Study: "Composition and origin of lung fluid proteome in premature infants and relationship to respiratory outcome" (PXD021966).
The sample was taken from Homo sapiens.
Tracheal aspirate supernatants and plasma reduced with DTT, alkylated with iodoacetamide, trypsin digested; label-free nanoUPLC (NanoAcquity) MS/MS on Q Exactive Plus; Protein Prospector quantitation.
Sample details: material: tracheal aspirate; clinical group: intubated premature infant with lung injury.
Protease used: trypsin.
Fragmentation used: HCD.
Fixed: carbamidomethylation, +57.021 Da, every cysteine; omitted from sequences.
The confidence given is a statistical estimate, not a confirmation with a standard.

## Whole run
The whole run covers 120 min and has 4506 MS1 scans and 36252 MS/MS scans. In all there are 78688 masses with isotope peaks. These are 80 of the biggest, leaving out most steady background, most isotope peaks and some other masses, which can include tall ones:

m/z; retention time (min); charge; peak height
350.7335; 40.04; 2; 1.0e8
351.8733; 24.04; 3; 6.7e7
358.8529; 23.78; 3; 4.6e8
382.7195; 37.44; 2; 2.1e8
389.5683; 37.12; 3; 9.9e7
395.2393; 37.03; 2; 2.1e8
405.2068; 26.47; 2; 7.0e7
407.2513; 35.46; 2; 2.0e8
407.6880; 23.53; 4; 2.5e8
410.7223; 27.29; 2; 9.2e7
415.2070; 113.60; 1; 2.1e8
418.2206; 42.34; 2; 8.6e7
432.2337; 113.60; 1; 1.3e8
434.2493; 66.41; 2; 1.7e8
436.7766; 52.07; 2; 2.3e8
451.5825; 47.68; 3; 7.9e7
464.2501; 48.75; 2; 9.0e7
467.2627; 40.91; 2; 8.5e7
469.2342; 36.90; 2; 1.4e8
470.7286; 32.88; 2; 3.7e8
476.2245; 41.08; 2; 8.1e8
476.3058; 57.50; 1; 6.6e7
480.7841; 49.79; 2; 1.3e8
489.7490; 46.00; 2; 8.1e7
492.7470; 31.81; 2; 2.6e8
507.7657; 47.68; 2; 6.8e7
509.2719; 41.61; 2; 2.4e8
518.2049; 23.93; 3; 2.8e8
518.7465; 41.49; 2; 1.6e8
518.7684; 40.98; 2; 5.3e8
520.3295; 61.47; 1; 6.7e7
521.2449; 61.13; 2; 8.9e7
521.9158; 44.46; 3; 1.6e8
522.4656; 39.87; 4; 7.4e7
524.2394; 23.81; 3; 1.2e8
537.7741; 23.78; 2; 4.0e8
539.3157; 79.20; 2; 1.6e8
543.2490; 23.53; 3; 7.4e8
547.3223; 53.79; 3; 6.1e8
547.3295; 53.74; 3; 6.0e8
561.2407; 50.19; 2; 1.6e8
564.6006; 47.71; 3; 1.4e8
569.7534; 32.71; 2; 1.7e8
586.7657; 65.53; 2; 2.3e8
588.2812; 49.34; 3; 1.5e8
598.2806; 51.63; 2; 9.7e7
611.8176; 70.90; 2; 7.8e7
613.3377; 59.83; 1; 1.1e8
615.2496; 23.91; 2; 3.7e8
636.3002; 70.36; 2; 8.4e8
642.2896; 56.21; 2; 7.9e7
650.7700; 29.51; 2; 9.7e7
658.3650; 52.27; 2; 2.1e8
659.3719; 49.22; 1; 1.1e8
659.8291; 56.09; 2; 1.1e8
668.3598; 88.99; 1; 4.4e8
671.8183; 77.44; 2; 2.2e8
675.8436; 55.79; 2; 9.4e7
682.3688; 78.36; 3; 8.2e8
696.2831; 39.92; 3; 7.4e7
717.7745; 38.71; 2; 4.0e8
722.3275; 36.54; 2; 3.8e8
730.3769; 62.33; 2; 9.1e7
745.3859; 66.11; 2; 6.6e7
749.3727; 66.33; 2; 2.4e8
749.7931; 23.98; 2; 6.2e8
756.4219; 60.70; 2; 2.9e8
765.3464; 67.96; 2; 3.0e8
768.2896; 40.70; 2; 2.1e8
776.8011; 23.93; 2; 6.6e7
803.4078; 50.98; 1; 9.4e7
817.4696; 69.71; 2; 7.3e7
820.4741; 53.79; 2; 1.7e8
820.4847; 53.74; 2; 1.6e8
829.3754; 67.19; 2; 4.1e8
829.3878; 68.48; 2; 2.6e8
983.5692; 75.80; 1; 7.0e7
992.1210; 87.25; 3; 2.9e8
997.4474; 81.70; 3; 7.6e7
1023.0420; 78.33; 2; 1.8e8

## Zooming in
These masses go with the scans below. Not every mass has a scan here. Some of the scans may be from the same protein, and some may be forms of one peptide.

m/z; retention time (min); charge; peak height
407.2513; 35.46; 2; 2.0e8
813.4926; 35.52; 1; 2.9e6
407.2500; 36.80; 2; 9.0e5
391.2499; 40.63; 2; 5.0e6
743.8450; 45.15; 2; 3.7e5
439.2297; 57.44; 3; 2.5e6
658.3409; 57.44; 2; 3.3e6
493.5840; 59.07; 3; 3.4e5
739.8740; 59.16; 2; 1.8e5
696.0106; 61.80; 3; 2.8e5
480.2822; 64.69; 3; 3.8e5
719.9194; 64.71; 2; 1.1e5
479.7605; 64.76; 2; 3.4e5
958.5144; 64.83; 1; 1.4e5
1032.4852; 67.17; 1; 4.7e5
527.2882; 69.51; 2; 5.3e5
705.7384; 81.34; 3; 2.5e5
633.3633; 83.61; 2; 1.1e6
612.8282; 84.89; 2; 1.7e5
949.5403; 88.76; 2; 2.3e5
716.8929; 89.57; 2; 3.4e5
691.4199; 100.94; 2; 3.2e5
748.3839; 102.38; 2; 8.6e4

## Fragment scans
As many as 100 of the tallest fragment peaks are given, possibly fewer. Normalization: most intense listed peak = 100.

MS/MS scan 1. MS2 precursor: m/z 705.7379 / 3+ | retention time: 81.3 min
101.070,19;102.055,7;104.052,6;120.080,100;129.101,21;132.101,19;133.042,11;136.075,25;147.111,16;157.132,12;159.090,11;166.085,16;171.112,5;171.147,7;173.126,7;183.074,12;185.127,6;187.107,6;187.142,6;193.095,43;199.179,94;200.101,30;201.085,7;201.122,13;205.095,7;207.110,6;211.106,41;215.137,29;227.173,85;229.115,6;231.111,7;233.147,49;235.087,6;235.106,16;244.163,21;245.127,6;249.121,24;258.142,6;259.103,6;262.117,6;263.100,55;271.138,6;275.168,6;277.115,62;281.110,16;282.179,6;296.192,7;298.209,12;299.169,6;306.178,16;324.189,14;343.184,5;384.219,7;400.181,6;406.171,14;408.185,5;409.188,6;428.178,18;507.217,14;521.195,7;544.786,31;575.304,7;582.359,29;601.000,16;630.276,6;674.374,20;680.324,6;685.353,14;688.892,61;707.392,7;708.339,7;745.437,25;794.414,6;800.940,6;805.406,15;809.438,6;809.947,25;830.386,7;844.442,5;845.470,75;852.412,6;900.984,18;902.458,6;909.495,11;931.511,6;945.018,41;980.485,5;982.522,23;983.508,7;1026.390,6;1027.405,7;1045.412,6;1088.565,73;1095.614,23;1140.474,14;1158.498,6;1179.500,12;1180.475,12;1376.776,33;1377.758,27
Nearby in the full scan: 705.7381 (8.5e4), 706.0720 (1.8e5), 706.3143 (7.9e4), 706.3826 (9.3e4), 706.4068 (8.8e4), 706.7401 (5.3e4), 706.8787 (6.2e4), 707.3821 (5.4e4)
Assigned peaks: 101.070 -> Q immonium, 102.055 -> E immonium, 129.101 -> y1-H2O, 147.111 -> y1, 199.179 -> a2, 227.173 -> b2, 258.142 -> y2-NH3, 271.138 -> internal AQA, 275.168 -> y2, 282.179 -> internal LPA, 298.209 -> b3, 384.219 -> internal LAQA, 400.181 -> internal AQAE, 688.892 -> y12 2+, 745.437 -> y13 2+, 800.940 -> y14-H2O 2+, 809.947 -> y14 2+, 845.470 -> y7, 900.984 -> y16-NH3 2+, 909.495 -> y16 2+, 945.018 -> y17 2+, 982.522 -> y8, 1095.614 -> y9, 1376.776 -> y12
Top hit: LLAQAELPAILHTELNLQK (0.99)

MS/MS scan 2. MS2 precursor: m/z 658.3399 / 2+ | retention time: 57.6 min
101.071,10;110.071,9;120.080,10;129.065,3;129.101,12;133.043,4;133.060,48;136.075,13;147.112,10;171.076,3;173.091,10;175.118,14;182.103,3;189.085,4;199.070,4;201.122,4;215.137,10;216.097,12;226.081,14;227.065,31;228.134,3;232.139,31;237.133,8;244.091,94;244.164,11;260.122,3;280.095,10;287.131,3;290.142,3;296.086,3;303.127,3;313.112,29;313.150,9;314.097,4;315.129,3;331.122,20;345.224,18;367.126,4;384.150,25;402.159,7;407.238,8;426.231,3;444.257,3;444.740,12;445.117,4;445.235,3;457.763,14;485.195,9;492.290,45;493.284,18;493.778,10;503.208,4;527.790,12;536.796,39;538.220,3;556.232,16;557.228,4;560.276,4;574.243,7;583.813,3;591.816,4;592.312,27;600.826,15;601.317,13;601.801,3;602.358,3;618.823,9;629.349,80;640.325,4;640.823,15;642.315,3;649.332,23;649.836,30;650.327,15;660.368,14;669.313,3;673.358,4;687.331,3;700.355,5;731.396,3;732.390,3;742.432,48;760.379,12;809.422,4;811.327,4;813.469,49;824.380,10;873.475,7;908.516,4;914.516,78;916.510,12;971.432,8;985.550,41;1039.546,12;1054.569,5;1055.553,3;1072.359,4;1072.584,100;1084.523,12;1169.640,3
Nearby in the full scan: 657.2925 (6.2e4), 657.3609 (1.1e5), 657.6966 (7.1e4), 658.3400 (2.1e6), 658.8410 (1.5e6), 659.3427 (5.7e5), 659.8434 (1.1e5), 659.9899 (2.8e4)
Assigned peaks: 101.071 -> Q immonium, 110.071 -> H immonium, 120.080 -> F immonium, 173.091 -> internal AT, 175.118 -> y1, 216.097 -> a2, 226.081 -> b2-H2O, 227.065 -> b2-NH3, 232.139 -> y2, 244.091 -> b2, 260.122 -> internal SAT, 287.131 -> internal QSA, 303.127 -> a3, 313.112 -> b3-H2O, 314.097 -> b3-NH3, 331.122 -> b3, 345.224 -> y3, 384.150 -> b4-H2O, 402.159 -> b4, 407.238 -> y7 2+, 457.763 -> y8 2+, 485.195 -> b5-H2O, 492.290 -> y4, 493.284 -> y9 2+, 503.208 -> b5, 527.790 -> y10-H2O 2+, 536.796 -> y10 2+, 556.232 -> b6-H2O, 574.243 -> b6, 591.816 -> y11-H2O 2+, 592.312 -> y11-NH3 2+, 600.826 -> y11 2+, 629.349 -> y5, 649.332 -> prec-H2O 2+, 649.836 -> prec-H2O 2+ M+1, 669.313 -> b7-H2O, 687.331 -> b7, 742.432 -> y6, 813.469 -> y7, 824.380 -> b8, 914.516 -> y8, 985.550 -> y9, 1054.569 -> y10-H2O, 1055.553 -> y10-NH3, 1072.584 -> y10
Top hit: DQSATALHFLGR (0.99)

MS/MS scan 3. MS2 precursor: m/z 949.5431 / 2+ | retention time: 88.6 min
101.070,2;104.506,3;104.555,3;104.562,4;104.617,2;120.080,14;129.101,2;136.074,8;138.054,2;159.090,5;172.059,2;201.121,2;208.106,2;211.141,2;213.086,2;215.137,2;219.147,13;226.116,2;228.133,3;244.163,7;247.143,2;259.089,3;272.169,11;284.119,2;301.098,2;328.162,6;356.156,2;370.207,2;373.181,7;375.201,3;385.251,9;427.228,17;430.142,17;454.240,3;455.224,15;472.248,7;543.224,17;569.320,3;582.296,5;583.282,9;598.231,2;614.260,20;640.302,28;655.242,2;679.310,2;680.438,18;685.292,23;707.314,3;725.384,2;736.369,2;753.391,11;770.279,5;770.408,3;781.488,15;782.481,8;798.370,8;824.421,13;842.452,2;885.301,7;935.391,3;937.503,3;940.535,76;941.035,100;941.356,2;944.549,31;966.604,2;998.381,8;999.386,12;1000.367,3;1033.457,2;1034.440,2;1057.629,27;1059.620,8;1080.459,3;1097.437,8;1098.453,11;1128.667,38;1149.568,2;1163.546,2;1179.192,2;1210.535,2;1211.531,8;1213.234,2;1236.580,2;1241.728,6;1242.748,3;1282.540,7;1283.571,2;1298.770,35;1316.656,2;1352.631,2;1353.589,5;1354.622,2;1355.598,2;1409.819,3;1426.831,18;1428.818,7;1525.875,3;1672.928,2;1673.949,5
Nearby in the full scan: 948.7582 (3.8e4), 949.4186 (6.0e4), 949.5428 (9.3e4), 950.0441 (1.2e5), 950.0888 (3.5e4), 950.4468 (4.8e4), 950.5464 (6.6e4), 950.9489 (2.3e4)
Assigned peaks: 101.070 -> a1, 120.080 -> F immonium, 136.074 -> Y immonium, 208.106 -> b2-H2O, 211.141 -> internal LP, 219.147 -> internal FV-CO, 226.116 -> b2, 228.133 -> internal VQ, 247.143 -> internal FV, 272.169 -> y2, 356.156 -> b3-NH3, 370.207 -> internal QGLA, 373.181 -> b3, 375.201 -> internal FVQ, 385.251 -> y3, 454.240 -> b4-H2O, 455.224 -> b4-NH3, 472.248 -> b4, 582.296 -> b5-H2O, 583.282 -> b5-NH3, 640.302 -> b6-NH3, 680.438 -> y6, 753.391 -> b7-NH3, 770.408 -> b7, 781.488 -> y7, 824.421 -> b8-NH3, 937.503 -> b9-NH3, 940.535 -> prec-H2O 2+, 941.035 -> prec-NH3 2+, 944.549 -> y8, 1057.629 -> y9, 1128.667 -> y10, 1298.770 -> y12, 1426.831 -> y13
Top hit: QPFVQGLALYTPVVLPR (0.99)

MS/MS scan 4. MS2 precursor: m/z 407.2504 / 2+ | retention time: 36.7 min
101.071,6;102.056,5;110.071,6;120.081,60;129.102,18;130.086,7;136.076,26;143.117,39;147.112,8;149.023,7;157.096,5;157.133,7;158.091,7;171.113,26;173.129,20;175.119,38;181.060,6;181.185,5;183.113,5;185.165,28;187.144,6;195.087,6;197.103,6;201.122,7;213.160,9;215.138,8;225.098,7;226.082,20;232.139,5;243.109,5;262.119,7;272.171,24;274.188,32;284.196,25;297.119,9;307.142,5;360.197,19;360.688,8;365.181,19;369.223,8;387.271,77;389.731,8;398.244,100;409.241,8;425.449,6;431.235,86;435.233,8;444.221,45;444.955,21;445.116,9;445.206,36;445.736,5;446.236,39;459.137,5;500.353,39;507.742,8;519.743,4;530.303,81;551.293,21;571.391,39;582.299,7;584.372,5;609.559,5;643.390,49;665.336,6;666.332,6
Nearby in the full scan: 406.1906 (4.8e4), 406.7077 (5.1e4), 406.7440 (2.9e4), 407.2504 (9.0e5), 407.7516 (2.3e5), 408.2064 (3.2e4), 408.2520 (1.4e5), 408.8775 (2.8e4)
Assigned peaks: 101.071 -> Q immonium, 143.117 -> a2, 158.091 -> y1-NH3, 171.113 -> b2, 175.119 -> y1, 232.139 -> y2, 284.196 -> b3, 360.197 -> y3, 398.244 -> prec-H2O 2+, 431.235 -> y4, 530.303 -> y5, 643.390 -> y6
Top hit: GLLVAQGR (0.99)

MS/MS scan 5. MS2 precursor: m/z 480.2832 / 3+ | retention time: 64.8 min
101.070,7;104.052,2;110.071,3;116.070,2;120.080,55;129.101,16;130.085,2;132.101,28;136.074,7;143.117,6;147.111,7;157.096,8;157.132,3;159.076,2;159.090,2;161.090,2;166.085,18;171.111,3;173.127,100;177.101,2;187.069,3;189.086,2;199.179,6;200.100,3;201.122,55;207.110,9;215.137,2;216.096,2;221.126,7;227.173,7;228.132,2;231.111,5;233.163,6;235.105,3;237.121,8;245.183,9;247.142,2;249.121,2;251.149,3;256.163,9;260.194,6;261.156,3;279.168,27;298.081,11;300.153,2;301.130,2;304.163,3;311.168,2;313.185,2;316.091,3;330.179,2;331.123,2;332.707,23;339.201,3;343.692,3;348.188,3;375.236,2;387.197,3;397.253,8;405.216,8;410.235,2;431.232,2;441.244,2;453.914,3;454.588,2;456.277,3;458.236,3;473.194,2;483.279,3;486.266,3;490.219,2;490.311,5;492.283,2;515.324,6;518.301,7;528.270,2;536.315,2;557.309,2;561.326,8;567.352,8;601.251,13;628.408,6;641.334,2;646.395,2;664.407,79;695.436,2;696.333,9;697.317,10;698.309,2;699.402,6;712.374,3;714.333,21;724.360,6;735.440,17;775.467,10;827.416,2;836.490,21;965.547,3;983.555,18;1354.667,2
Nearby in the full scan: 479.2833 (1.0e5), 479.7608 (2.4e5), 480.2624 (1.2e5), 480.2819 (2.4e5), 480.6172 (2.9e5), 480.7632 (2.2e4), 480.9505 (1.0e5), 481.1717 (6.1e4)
Assigned peaks: 110.071 -> H immonium, 120.080 -> F immonium, 129.101 -> y1-H2O, 130.085 -> y1-NH3, 143.117 -> internal GL-CO, 147.111 -> y1, 157.096 -> internal VG, 171.111 -> internal GL, 173.127 -> a2, 201.122 -> b2, 221.126 -> internal FT-CO, 231.111 -> internal FT-H2O, 247.142 -> internal VF, 249.121 -> internal FT, 251.149 -> internal LH, 256.163 -> internal VVG, 260.194 -> y2, 304.163 -> internal GVF, 330.179 -> internal VFT-H2O, 332.707 -> y6 2+, 339.201 -> b4-H2O, 348.188 -> internal VFT, 397.253 -> y3, 410.235 -> y8-NH3 2+, 456.277 -> b5, 483.279 -> y9-H2O 2+, 492.283 -> y9 2+, 518.301 -> internal PGLHL, 561.326 -> y11-H2O 2+, 567.352 -> y5, 664.407 -> y6, 735.440 -> y7, 836.490 -> y8, 965.547 -> y9-H2O, 983.555 -> y9
Top hit: TVVGVFTAPGLHLK (0.99)

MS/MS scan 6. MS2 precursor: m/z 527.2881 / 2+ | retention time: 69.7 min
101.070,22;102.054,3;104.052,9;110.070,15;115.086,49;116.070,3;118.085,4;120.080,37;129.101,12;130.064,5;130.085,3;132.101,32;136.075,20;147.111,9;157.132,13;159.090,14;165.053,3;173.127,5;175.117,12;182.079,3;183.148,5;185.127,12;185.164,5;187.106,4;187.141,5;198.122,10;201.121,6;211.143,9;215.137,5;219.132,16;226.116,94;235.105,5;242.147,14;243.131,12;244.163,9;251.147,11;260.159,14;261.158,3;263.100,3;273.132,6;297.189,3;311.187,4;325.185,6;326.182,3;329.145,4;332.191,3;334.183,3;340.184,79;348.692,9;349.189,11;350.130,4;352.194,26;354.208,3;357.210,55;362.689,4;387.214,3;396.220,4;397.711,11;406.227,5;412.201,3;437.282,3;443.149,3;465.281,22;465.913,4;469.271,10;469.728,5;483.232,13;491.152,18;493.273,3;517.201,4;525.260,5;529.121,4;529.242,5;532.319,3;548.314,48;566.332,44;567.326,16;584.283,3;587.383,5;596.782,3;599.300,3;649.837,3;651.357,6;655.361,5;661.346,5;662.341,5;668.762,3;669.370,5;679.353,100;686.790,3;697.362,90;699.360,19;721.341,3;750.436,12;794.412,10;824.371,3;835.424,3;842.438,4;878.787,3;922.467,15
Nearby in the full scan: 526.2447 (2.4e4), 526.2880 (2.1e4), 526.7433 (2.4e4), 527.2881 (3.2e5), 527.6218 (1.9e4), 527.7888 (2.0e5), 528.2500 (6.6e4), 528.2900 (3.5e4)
Assigned peaks: 101.070 -> Q immonium, 104.052 -> M immonium, 110.070 -> H immonium, 132.101 -> y1, 187.141 -> a2, 198.122 -> internal PQ-CO, 215.137 -> b2, 226.116 -> internal PQ, 242.147 -> y2-H2O, 243.131 -> y2-NH3, 251.147 -> internal IH, 260.159 -> y2, 334.183 -> b3-H2O, 340.184 -> y3-NH3, 349.189 -> b6 2+, 352.194 -> b3, 357.210 -> y3, 397.711 -> b7 2+, 437.282 -> a4, 465.281 -> b4, 483.232 -> internal HLTM, 548.314 -> b5-H2O, 566.332 -> b5, 669.370 -> a6, 679.353 -> b6-H2O, 697.362 -> b6, 794.412 -> b7, 922.467 -> b8
Top hit: TIHLTMPQL (0.99)

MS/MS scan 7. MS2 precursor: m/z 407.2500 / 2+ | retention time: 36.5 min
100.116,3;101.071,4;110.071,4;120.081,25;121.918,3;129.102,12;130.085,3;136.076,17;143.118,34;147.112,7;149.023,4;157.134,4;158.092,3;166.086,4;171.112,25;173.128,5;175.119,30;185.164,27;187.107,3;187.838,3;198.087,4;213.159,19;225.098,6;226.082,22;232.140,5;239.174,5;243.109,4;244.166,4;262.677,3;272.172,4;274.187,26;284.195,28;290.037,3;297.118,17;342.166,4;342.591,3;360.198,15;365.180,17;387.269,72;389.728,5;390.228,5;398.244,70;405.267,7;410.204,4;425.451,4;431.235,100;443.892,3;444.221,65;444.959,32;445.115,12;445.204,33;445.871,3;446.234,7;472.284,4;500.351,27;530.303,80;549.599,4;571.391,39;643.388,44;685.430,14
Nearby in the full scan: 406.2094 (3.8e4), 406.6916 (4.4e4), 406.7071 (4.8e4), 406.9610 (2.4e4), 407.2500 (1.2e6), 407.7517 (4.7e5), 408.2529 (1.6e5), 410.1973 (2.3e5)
The same precursor as scan 4 and at about the same time. Shared peaks include that scan's b2, b3, y1, y2, y3, y4, y5 and y6.
Assigned peaks: 101.071 -> Q immonium, 143.118 -> a2, 158.092 -> y1-NH3, 171.112 -> b2, 175.119 -> y1, 185.164 -> internal LV-CO, 213.159 -> internal LV, 232.140 -> y2, 284.195 -> b3, 360.198 -> y3, 398.244 -> prec-H2O 2+, 431.235 -> y4, 530.303 -> y5, 643.388 -> y6
Top hit: GLLVAQGR (0.99)

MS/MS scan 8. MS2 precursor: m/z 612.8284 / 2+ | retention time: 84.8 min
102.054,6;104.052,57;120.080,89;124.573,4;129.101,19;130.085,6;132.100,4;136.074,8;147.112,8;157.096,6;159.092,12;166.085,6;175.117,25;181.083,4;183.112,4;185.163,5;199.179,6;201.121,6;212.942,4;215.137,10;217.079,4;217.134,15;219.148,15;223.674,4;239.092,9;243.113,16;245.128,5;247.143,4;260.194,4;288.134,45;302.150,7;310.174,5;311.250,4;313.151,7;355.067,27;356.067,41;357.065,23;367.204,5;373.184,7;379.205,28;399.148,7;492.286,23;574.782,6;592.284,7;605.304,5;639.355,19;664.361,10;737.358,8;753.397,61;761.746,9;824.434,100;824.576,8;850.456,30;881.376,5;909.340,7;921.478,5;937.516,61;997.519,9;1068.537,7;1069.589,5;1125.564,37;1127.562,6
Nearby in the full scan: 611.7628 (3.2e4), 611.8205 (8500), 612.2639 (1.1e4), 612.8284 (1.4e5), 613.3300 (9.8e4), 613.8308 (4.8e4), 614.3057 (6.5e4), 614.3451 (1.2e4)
Assigned peaks: 104.052 -> M immonium, 120.080 -> F immonium, 129.101 -> a2, 157.096 -> b2, 175.117 -> y1, 217.134 -> internal ML-CO, 245.128 -> internal ML, 288.134 -> b3, 302.150 -> internal GML, 373.184 -> internal GMLA, 379.205 -> y3, 492.286 -> y4, 639.355 -> y5, 753.397 -> y6, 824.434 -> y7, 937.516 -> y8
Top hit: VGMLANFLGFR (0.99)

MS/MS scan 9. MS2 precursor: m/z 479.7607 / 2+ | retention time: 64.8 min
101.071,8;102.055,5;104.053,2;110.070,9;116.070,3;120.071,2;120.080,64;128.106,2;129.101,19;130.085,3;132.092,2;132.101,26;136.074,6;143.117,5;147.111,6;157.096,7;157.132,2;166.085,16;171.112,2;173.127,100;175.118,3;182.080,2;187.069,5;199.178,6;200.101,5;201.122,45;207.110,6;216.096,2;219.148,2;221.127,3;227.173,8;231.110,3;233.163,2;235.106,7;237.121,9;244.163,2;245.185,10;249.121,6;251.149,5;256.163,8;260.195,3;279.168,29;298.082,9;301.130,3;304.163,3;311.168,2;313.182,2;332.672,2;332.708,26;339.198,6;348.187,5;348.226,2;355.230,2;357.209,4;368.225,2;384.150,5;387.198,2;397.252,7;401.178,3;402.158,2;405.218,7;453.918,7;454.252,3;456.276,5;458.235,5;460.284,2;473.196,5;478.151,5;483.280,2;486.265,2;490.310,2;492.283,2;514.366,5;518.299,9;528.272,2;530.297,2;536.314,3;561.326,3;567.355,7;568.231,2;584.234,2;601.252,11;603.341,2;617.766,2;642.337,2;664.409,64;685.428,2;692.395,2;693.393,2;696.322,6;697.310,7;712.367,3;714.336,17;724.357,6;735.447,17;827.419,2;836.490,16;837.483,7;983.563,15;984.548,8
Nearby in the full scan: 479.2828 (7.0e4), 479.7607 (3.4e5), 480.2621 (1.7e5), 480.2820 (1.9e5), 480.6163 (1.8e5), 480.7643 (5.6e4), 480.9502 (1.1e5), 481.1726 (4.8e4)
Assigned peaks: 101.071 -> Q immonium, 132.101 -> y1, 187.069 -> b2, 227.173 -> y2-H2O, 245.185 -> y2, 384.150 -> b4-H2O, 402.158 -> b4, 473.196 -> b5, 601.252 -> b6, 696.322 -> b7-H2O, 697.310 -> b7-NH3, 714.336 -> b7, 827.419 -> b8
Top hit: ADSQAQLLL (0.90)

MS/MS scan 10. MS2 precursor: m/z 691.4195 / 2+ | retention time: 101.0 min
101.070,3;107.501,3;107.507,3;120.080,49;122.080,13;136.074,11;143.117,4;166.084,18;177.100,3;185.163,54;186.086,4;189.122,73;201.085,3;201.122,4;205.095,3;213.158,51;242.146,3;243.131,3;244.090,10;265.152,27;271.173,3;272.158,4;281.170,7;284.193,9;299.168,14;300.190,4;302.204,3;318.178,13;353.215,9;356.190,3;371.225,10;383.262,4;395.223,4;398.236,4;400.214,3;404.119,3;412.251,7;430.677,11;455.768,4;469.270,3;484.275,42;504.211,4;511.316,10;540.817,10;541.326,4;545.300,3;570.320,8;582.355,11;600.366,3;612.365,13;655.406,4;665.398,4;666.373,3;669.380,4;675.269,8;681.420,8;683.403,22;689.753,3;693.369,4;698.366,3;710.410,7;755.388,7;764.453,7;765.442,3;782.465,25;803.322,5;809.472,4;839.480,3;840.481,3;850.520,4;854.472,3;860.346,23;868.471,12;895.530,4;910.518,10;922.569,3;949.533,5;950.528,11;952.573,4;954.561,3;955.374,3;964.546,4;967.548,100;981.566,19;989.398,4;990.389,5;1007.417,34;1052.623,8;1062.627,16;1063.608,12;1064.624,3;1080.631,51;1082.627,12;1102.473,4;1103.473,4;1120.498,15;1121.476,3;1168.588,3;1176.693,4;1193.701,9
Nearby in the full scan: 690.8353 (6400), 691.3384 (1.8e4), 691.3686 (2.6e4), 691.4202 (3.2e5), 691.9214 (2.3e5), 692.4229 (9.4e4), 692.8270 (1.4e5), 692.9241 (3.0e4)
Assigned peaks: 101.070 -> Q immonium, 185.163 -> a2, 186.086 -> internal QG, 189.122 -> y2, 201.122 -> internal LS, 213.158 -> b2, 242.146 -> internal LQ, 272.158 -> internal LSA, 284.193 -> y3-H2O, 299.168 -> internal QAV, 300.190 -> b3, 302.204 -> y3, 353.215 -> b4-H2O, 356.190 -> internal AVQG, 371.225 -> b4, 383.262 -> internal GLLV, 398.236 -> internal VQGL, 400.214 -> internal SALQ, 412.251 -> internal LQAV, 600.366 -> y6, 612.365 -> b6, 655.406 -> a7, 665.398 -> b7-H2O, 666.373 -> b7-NH3, 683.403 -> b7, 764.453 -> b8-H2O, 765.442 -> b8-NH3, 782.465 -> b8, 949.533 -> b10-H2O, 950.528 -> b10-NH3, 967.548 -> b10, 1062.627 -> b11-H2O, 1063.608 -> b11-NH3, 1080.631 -> b11, 1176.693 -> b12-NH3
Top hit: VLSALQAVQGLLVA (0.99)

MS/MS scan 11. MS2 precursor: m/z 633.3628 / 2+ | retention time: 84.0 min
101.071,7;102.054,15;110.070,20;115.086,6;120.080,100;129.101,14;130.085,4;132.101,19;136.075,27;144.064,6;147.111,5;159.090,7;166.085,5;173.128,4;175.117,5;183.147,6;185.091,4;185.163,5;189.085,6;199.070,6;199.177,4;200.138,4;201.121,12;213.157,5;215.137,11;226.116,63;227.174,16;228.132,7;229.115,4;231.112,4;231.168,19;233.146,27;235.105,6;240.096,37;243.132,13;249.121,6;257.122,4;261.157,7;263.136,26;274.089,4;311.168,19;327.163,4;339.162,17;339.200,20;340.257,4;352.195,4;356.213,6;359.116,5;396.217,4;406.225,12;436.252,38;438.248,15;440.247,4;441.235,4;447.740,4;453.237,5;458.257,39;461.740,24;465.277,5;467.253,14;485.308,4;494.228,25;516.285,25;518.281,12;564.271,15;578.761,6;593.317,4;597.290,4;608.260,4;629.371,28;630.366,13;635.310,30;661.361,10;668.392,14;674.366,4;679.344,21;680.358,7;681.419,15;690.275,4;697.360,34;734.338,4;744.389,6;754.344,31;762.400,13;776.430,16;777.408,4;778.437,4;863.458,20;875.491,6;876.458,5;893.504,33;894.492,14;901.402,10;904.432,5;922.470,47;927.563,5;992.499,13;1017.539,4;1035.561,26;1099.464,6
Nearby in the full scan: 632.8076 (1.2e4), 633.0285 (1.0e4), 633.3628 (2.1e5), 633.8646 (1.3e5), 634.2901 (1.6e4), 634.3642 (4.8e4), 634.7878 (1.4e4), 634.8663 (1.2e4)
Compared with scan 6, the neutral mass is about 212.15 Da heavier. Shared peaks include scan 6's b2, b3, b4, b6, b8 and y1.
Assigned peaks: 101.071 -> Q immonium, 110.070 -> H immonium, 132.101 -> y1, 213.157 -> y2-H2O, 215.137 -> b2, 231.168 -> y2, 352.195 -> b3, 461.740 -> b8 2+, 465.277 -> b4, 518.281 -> b9 2+, 697.360 -> b6, 922.470 -> b8, 1017.539 -> b9-H2O, 1035.561 -> b9
Top hit: TIHLTMPQLVL (0.99)

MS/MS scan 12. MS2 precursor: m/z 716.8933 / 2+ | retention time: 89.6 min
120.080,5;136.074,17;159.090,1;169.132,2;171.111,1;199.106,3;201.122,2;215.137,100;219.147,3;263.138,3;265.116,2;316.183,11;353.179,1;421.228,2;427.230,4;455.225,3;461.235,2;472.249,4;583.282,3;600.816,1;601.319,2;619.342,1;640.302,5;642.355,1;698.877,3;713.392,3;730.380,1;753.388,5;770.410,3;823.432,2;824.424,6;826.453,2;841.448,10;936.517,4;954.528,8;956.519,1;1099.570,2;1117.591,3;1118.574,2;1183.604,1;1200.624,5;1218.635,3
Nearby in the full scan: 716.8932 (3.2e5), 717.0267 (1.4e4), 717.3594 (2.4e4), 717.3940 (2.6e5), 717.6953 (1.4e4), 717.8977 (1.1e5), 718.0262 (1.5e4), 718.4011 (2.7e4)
Compared with scan 3, this peptide measures about 465.30 Da lighter. Recurring here: that scan's b4 and b7. Moved by the same mass: scan 3's y6 to 215.137 (y2 here), y7 to 316.183 (y3 here).
Assigned peaks: 120.080 -> F immonium, 136.074 -> Y immonium, 171.111 -> internal GL, 199.106 -> internal TP, 215.137 -> y2, 265.116 -> internal YT, 316.183 -> y3, 455.225 -> b4-NH3, 461.235 -> y4-H2O, 472.249 -> b4, 583.282 -> b5-NH3, 640.302 -> b6-NH3, 642.355 -> internal PFVQGL, 753.388 -> b7-NH3, 770.410 -> b7, 823.432 -> b8-H2O, 824.424 -> b8-NH3, 841.448 -> b8, 936.517 -> b9-H2O, 954.528 -> b9, 1117.591 -> b10, 1200.624 -> b11-H2O, 1218.635 -> b11
Top hit: QPFVQGLALYTPV (0.99)

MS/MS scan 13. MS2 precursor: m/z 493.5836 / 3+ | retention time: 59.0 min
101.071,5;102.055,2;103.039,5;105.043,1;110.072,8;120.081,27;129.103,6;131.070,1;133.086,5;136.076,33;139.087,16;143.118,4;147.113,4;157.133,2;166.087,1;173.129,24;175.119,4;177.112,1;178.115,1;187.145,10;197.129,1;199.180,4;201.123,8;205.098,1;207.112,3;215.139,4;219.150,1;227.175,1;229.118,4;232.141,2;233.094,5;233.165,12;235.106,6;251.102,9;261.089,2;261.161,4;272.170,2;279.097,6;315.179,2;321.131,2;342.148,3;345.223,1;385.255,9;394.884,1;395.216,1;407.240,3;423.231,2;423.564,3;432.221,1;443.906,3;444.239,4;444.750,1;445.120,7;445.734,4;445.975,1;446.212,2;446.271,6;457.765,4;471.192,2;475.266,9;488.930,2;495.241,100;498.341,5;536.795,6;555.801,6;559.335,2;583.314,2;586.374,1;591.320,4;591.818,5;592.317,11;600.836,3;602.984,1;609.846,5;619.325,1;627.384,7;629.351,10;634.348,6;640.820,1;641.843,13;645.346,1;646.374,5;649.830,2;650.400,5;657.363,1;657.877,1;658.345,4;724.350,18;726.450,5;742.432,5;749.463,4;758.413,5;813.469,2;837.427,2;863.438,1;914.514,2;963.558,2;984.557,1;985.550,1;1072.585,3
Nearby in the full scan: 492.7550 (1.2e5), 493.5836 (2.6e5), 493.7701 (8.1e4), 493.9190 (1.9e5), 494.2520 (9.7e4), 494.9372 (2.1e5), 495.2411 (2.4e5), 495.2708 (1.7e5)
Compared with scan 2, this peptide measures about 163.06 Da heavier. The peaks in common include scan 2's y7, y7 2+, y8, y8 2+, y9, y10, y10 2+ and y11 2+.
Assigned peaks: 101.071 -> Q immonium, 110.072 -> H immonium, 120.081 -> F immonium, 136.076 -> Y immonium, 175.119 -> y1, 232.141 -> y2, 251.102 -> a2, 261.089 -> b2-H2O, 279.097 -> b2, 315.179 -> y5 2+, 345.223 -> y3, 407.240 -> y7 2+, 423.231 -> internal TALH, 457.765 -> y8 2+, 475.266 -> y4-NH3, 536.795 -> y10 2+, 591.818 -> y11-H2O 2+, 592.317 -> y11-NH3 2+, 600.836 -> y11 2+, 629.351 -> y5, 649.830 -> y12-NH3 2+, 658.345 -> y12 2+, 742.432 -> y6, 813.469 -> y7, 914.514 -> y8, 985.550 -> y9, 1072.585 -> y10
Top hit: YDQSATALHFLGR (0.99)

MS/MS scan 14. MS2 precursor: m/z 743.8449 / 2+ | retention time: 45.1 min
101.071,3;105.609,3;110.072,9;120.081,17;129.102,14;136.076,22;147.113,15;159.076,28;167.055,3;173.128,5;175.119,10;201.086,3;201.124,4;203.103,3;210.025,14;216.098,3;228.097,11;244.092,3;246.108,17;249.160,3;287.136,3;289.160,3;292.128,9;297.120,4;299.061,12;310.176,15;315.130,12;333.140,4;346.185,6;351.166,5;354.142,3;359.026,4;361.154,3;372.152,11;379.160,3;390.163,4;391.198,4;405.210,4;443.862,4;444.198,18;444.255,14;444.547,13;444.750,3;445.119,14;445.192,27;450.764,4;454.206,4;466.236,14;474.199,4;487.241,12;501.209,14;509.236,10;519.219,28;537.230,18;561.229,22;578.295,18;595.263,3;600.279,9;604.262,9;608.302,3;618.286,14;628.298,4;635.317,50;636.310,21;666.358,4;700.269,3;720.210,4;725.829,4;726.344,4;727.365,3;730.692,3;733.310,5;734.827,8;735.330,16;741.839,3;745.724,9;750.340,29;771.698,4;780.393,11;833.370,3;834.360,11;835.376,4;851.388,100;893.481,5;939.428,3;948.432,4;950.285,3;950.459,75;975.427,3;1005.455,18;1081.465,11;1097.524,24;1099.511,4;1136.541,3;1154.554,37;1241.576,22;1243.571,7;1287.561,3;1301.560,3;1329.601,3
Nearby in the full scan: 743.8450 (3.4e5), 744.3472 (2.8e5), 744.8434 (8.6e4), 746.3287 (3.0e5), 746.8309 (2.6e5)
Assigned peaks: 120.081 -> F immonium, 129.102 -> y1-H2O, 136.076 -> Y immonium, 147.113 -> y1, 159.076 -> b2, 173.128 -> internal VT-CO, 201.124 -> internal VT, 228.097 -> b3-H2O, 246.108 -> b3, 292.128 -> internal SGF, 310.176 -> y2, 315.130 -> b4-H2O, 333.140 -> b4, 372.152 -> b5-H2O, 379.160 -> internal SSGF, 390.163 -> b5, 391.198 -> internal SGFV, 405.210 -> internal GFVT, 509.236 -> a6, 519.219 -> b6-H2O, 537.230 -> b6, 578.295 -> y5, 618.286 -> b7-H2O, 635.317 -> y6, 733.310 -> y7-NH3, 735.330 -> prec-NH3 2+, 750.340 -> y7, 833.370 -> y8-H2O, 834.360 -> b9-H2O, 851.388 -> y8, 950.459 -> y9, 1097.524 -> y10, 1136.541 -> y11-H2O, 1154.554 -> y11, 1241.576 -> y12
Top hit: TGSSGFVTDGPGNYK (0.99)

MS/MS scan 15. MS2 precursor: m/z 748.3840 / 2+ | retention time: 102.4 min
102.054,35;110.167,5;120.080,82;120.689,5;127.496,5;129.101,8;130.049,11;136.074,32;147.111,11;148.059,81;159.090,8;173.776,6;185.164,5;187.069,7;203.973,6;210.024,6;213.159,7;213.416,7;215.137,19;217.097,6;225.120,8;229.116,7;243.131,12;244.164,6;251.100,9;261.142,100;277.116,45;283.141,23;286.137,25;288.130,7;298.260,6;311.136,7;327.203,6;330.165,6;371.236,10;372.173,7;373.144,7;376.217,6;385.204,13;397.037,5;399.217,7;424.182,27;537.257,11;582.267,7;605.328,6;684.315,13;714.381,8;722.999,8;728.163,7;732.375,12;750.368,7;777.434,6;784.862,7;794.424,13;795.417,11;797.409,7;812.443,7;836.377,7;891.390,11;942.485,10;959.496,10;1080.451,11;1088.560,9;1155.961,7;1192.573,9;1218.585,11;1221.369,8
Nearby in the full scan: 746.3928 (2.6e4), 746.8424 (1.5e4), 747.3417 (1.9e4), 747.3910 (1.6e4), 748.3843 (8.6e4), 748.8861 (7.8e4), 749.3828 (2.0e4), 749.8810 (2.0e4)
Assigned peaks: 102.054 -> E immonium, 120.080 -> F immonium, 129.101 -> a2, 130.049 -> y1-H2O, 148.059 -> y1, 185.164 -> internal VL-CO, 187.069 -> internal GE, 213.159 -> internal VL, 229.116 -> internal EV, 243.131 -> y2-H2O, 261.142 -> y2, 277.116 -> internal FE, 286.137 -> b3, 372.173 -> y3-H2O, 385.204 -> b4, 399.217 -> internal GEVL, 424.182 -> internal FFE, 684.315 -> y5, 795.417 -> b8-NH3, 812.443 -> b8, 942.485 -> b9-NH3, 1088.560 -> b10-H2O, 1218.585 -> b11-NH3
Top hit: VGEVLNSIFFELE (0.99)

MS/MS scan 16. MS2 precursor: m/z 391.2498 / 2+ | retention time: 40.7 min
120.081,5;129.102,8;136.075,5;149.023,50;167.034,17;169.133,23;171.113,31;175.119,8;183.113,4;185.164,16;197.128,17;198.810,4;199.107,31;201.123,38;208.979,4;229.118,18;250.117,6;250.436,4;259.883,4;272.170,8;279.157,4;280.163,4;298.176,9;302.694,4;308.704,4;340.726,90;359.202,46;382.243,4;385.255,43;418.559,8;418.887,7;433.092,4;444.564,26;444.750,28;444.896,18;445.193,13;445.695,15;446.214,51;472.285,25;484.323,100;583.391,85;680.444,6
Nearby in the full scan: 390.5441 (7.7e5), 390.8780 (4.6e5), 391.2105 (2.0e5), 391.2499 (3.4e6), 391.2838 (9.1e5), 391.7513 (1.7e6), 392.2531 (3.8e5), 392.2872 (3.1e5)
Against scan 3, the neutral mass is about 1116.59 Da lighter. Recurring here: that scan's y2, y3 and y6.
Assigned peaks: 169.133 -> internal PV-CO, 171.113 -> a2, 175.119 -> y1, 197.128 -> internal PV, 199.107 -> b2, 272.170 -> y2, 280.163 -> b3-H2O, 298.176 -> b3, 340.726 -> y6 2+, 382.243 -> prec-H2O 2+, 385.255 -> y3, 484.323 -> y4, 583.391 -> y5, 680.444 -> y6
Top hit: TPVVLPR (0.99)

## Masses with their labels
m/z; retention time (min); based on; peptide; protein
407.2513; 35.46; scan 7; GLLVAQGR; AGT
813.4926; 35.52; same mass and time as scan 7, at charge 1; GLLVAQGR; AGT
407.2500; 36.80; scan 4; GLLVAQGR; AGT
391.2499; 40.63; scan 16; TPVVLPR; AGT
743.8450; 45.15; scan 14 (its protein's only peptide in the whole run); TGSSGFVTDGPGNYK; ATRN (rests on one peptide)
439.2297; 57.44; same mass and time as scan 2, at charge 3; DQSATALHFLGR; AGT
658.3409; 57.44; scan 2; DQSATALHFLGR; AGT
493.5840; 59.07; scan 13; YDQSATALHFLGR; AGT
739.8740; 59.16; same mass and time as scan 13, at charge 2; YDQSATALHFLGR; AGT
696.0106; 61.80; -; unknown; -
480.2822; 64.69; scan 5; TVVGVFTAPGLHLK; AGT
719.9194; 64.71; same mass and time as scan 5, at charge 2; TVVGVFTAPGLHLK; AGT
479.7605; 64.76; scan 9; ADSQAQLLL; AGT
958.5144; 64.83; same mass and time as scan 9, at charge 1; ADSQAQLLL; AGT
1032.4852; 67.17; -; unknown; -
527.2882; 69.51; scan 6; TIHLTMPQL; AGT
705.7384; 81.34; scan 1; LLAQAELPAILHTELNLQK; AGT
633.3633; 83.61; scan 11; TIHLTMPQLVL; AGT
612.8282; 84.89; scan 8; VGMLANFLGFR; AGT
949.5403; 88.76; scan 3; QPFVQGLALYTPVVLPR; AGT
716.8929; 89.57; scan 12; QPFVQGLALYTPV; AGT
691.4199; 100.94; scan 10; VLSALQAVQGLLVA; AGT
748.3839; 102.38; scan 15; VGEVLNSIFFELE; AGT

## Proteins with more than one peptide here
- Scans 1, 2, 3, 4, 5, 6, 7, 8, 9, 10, 11, 12, 13, 15 and 16: 14 peptides of Angiotensinogen (AGT, P01019). These scans cover residues 97-107, 171-196, 198-228, 367-377, 386-404, 412-424 and 456-468 of its 476 residues.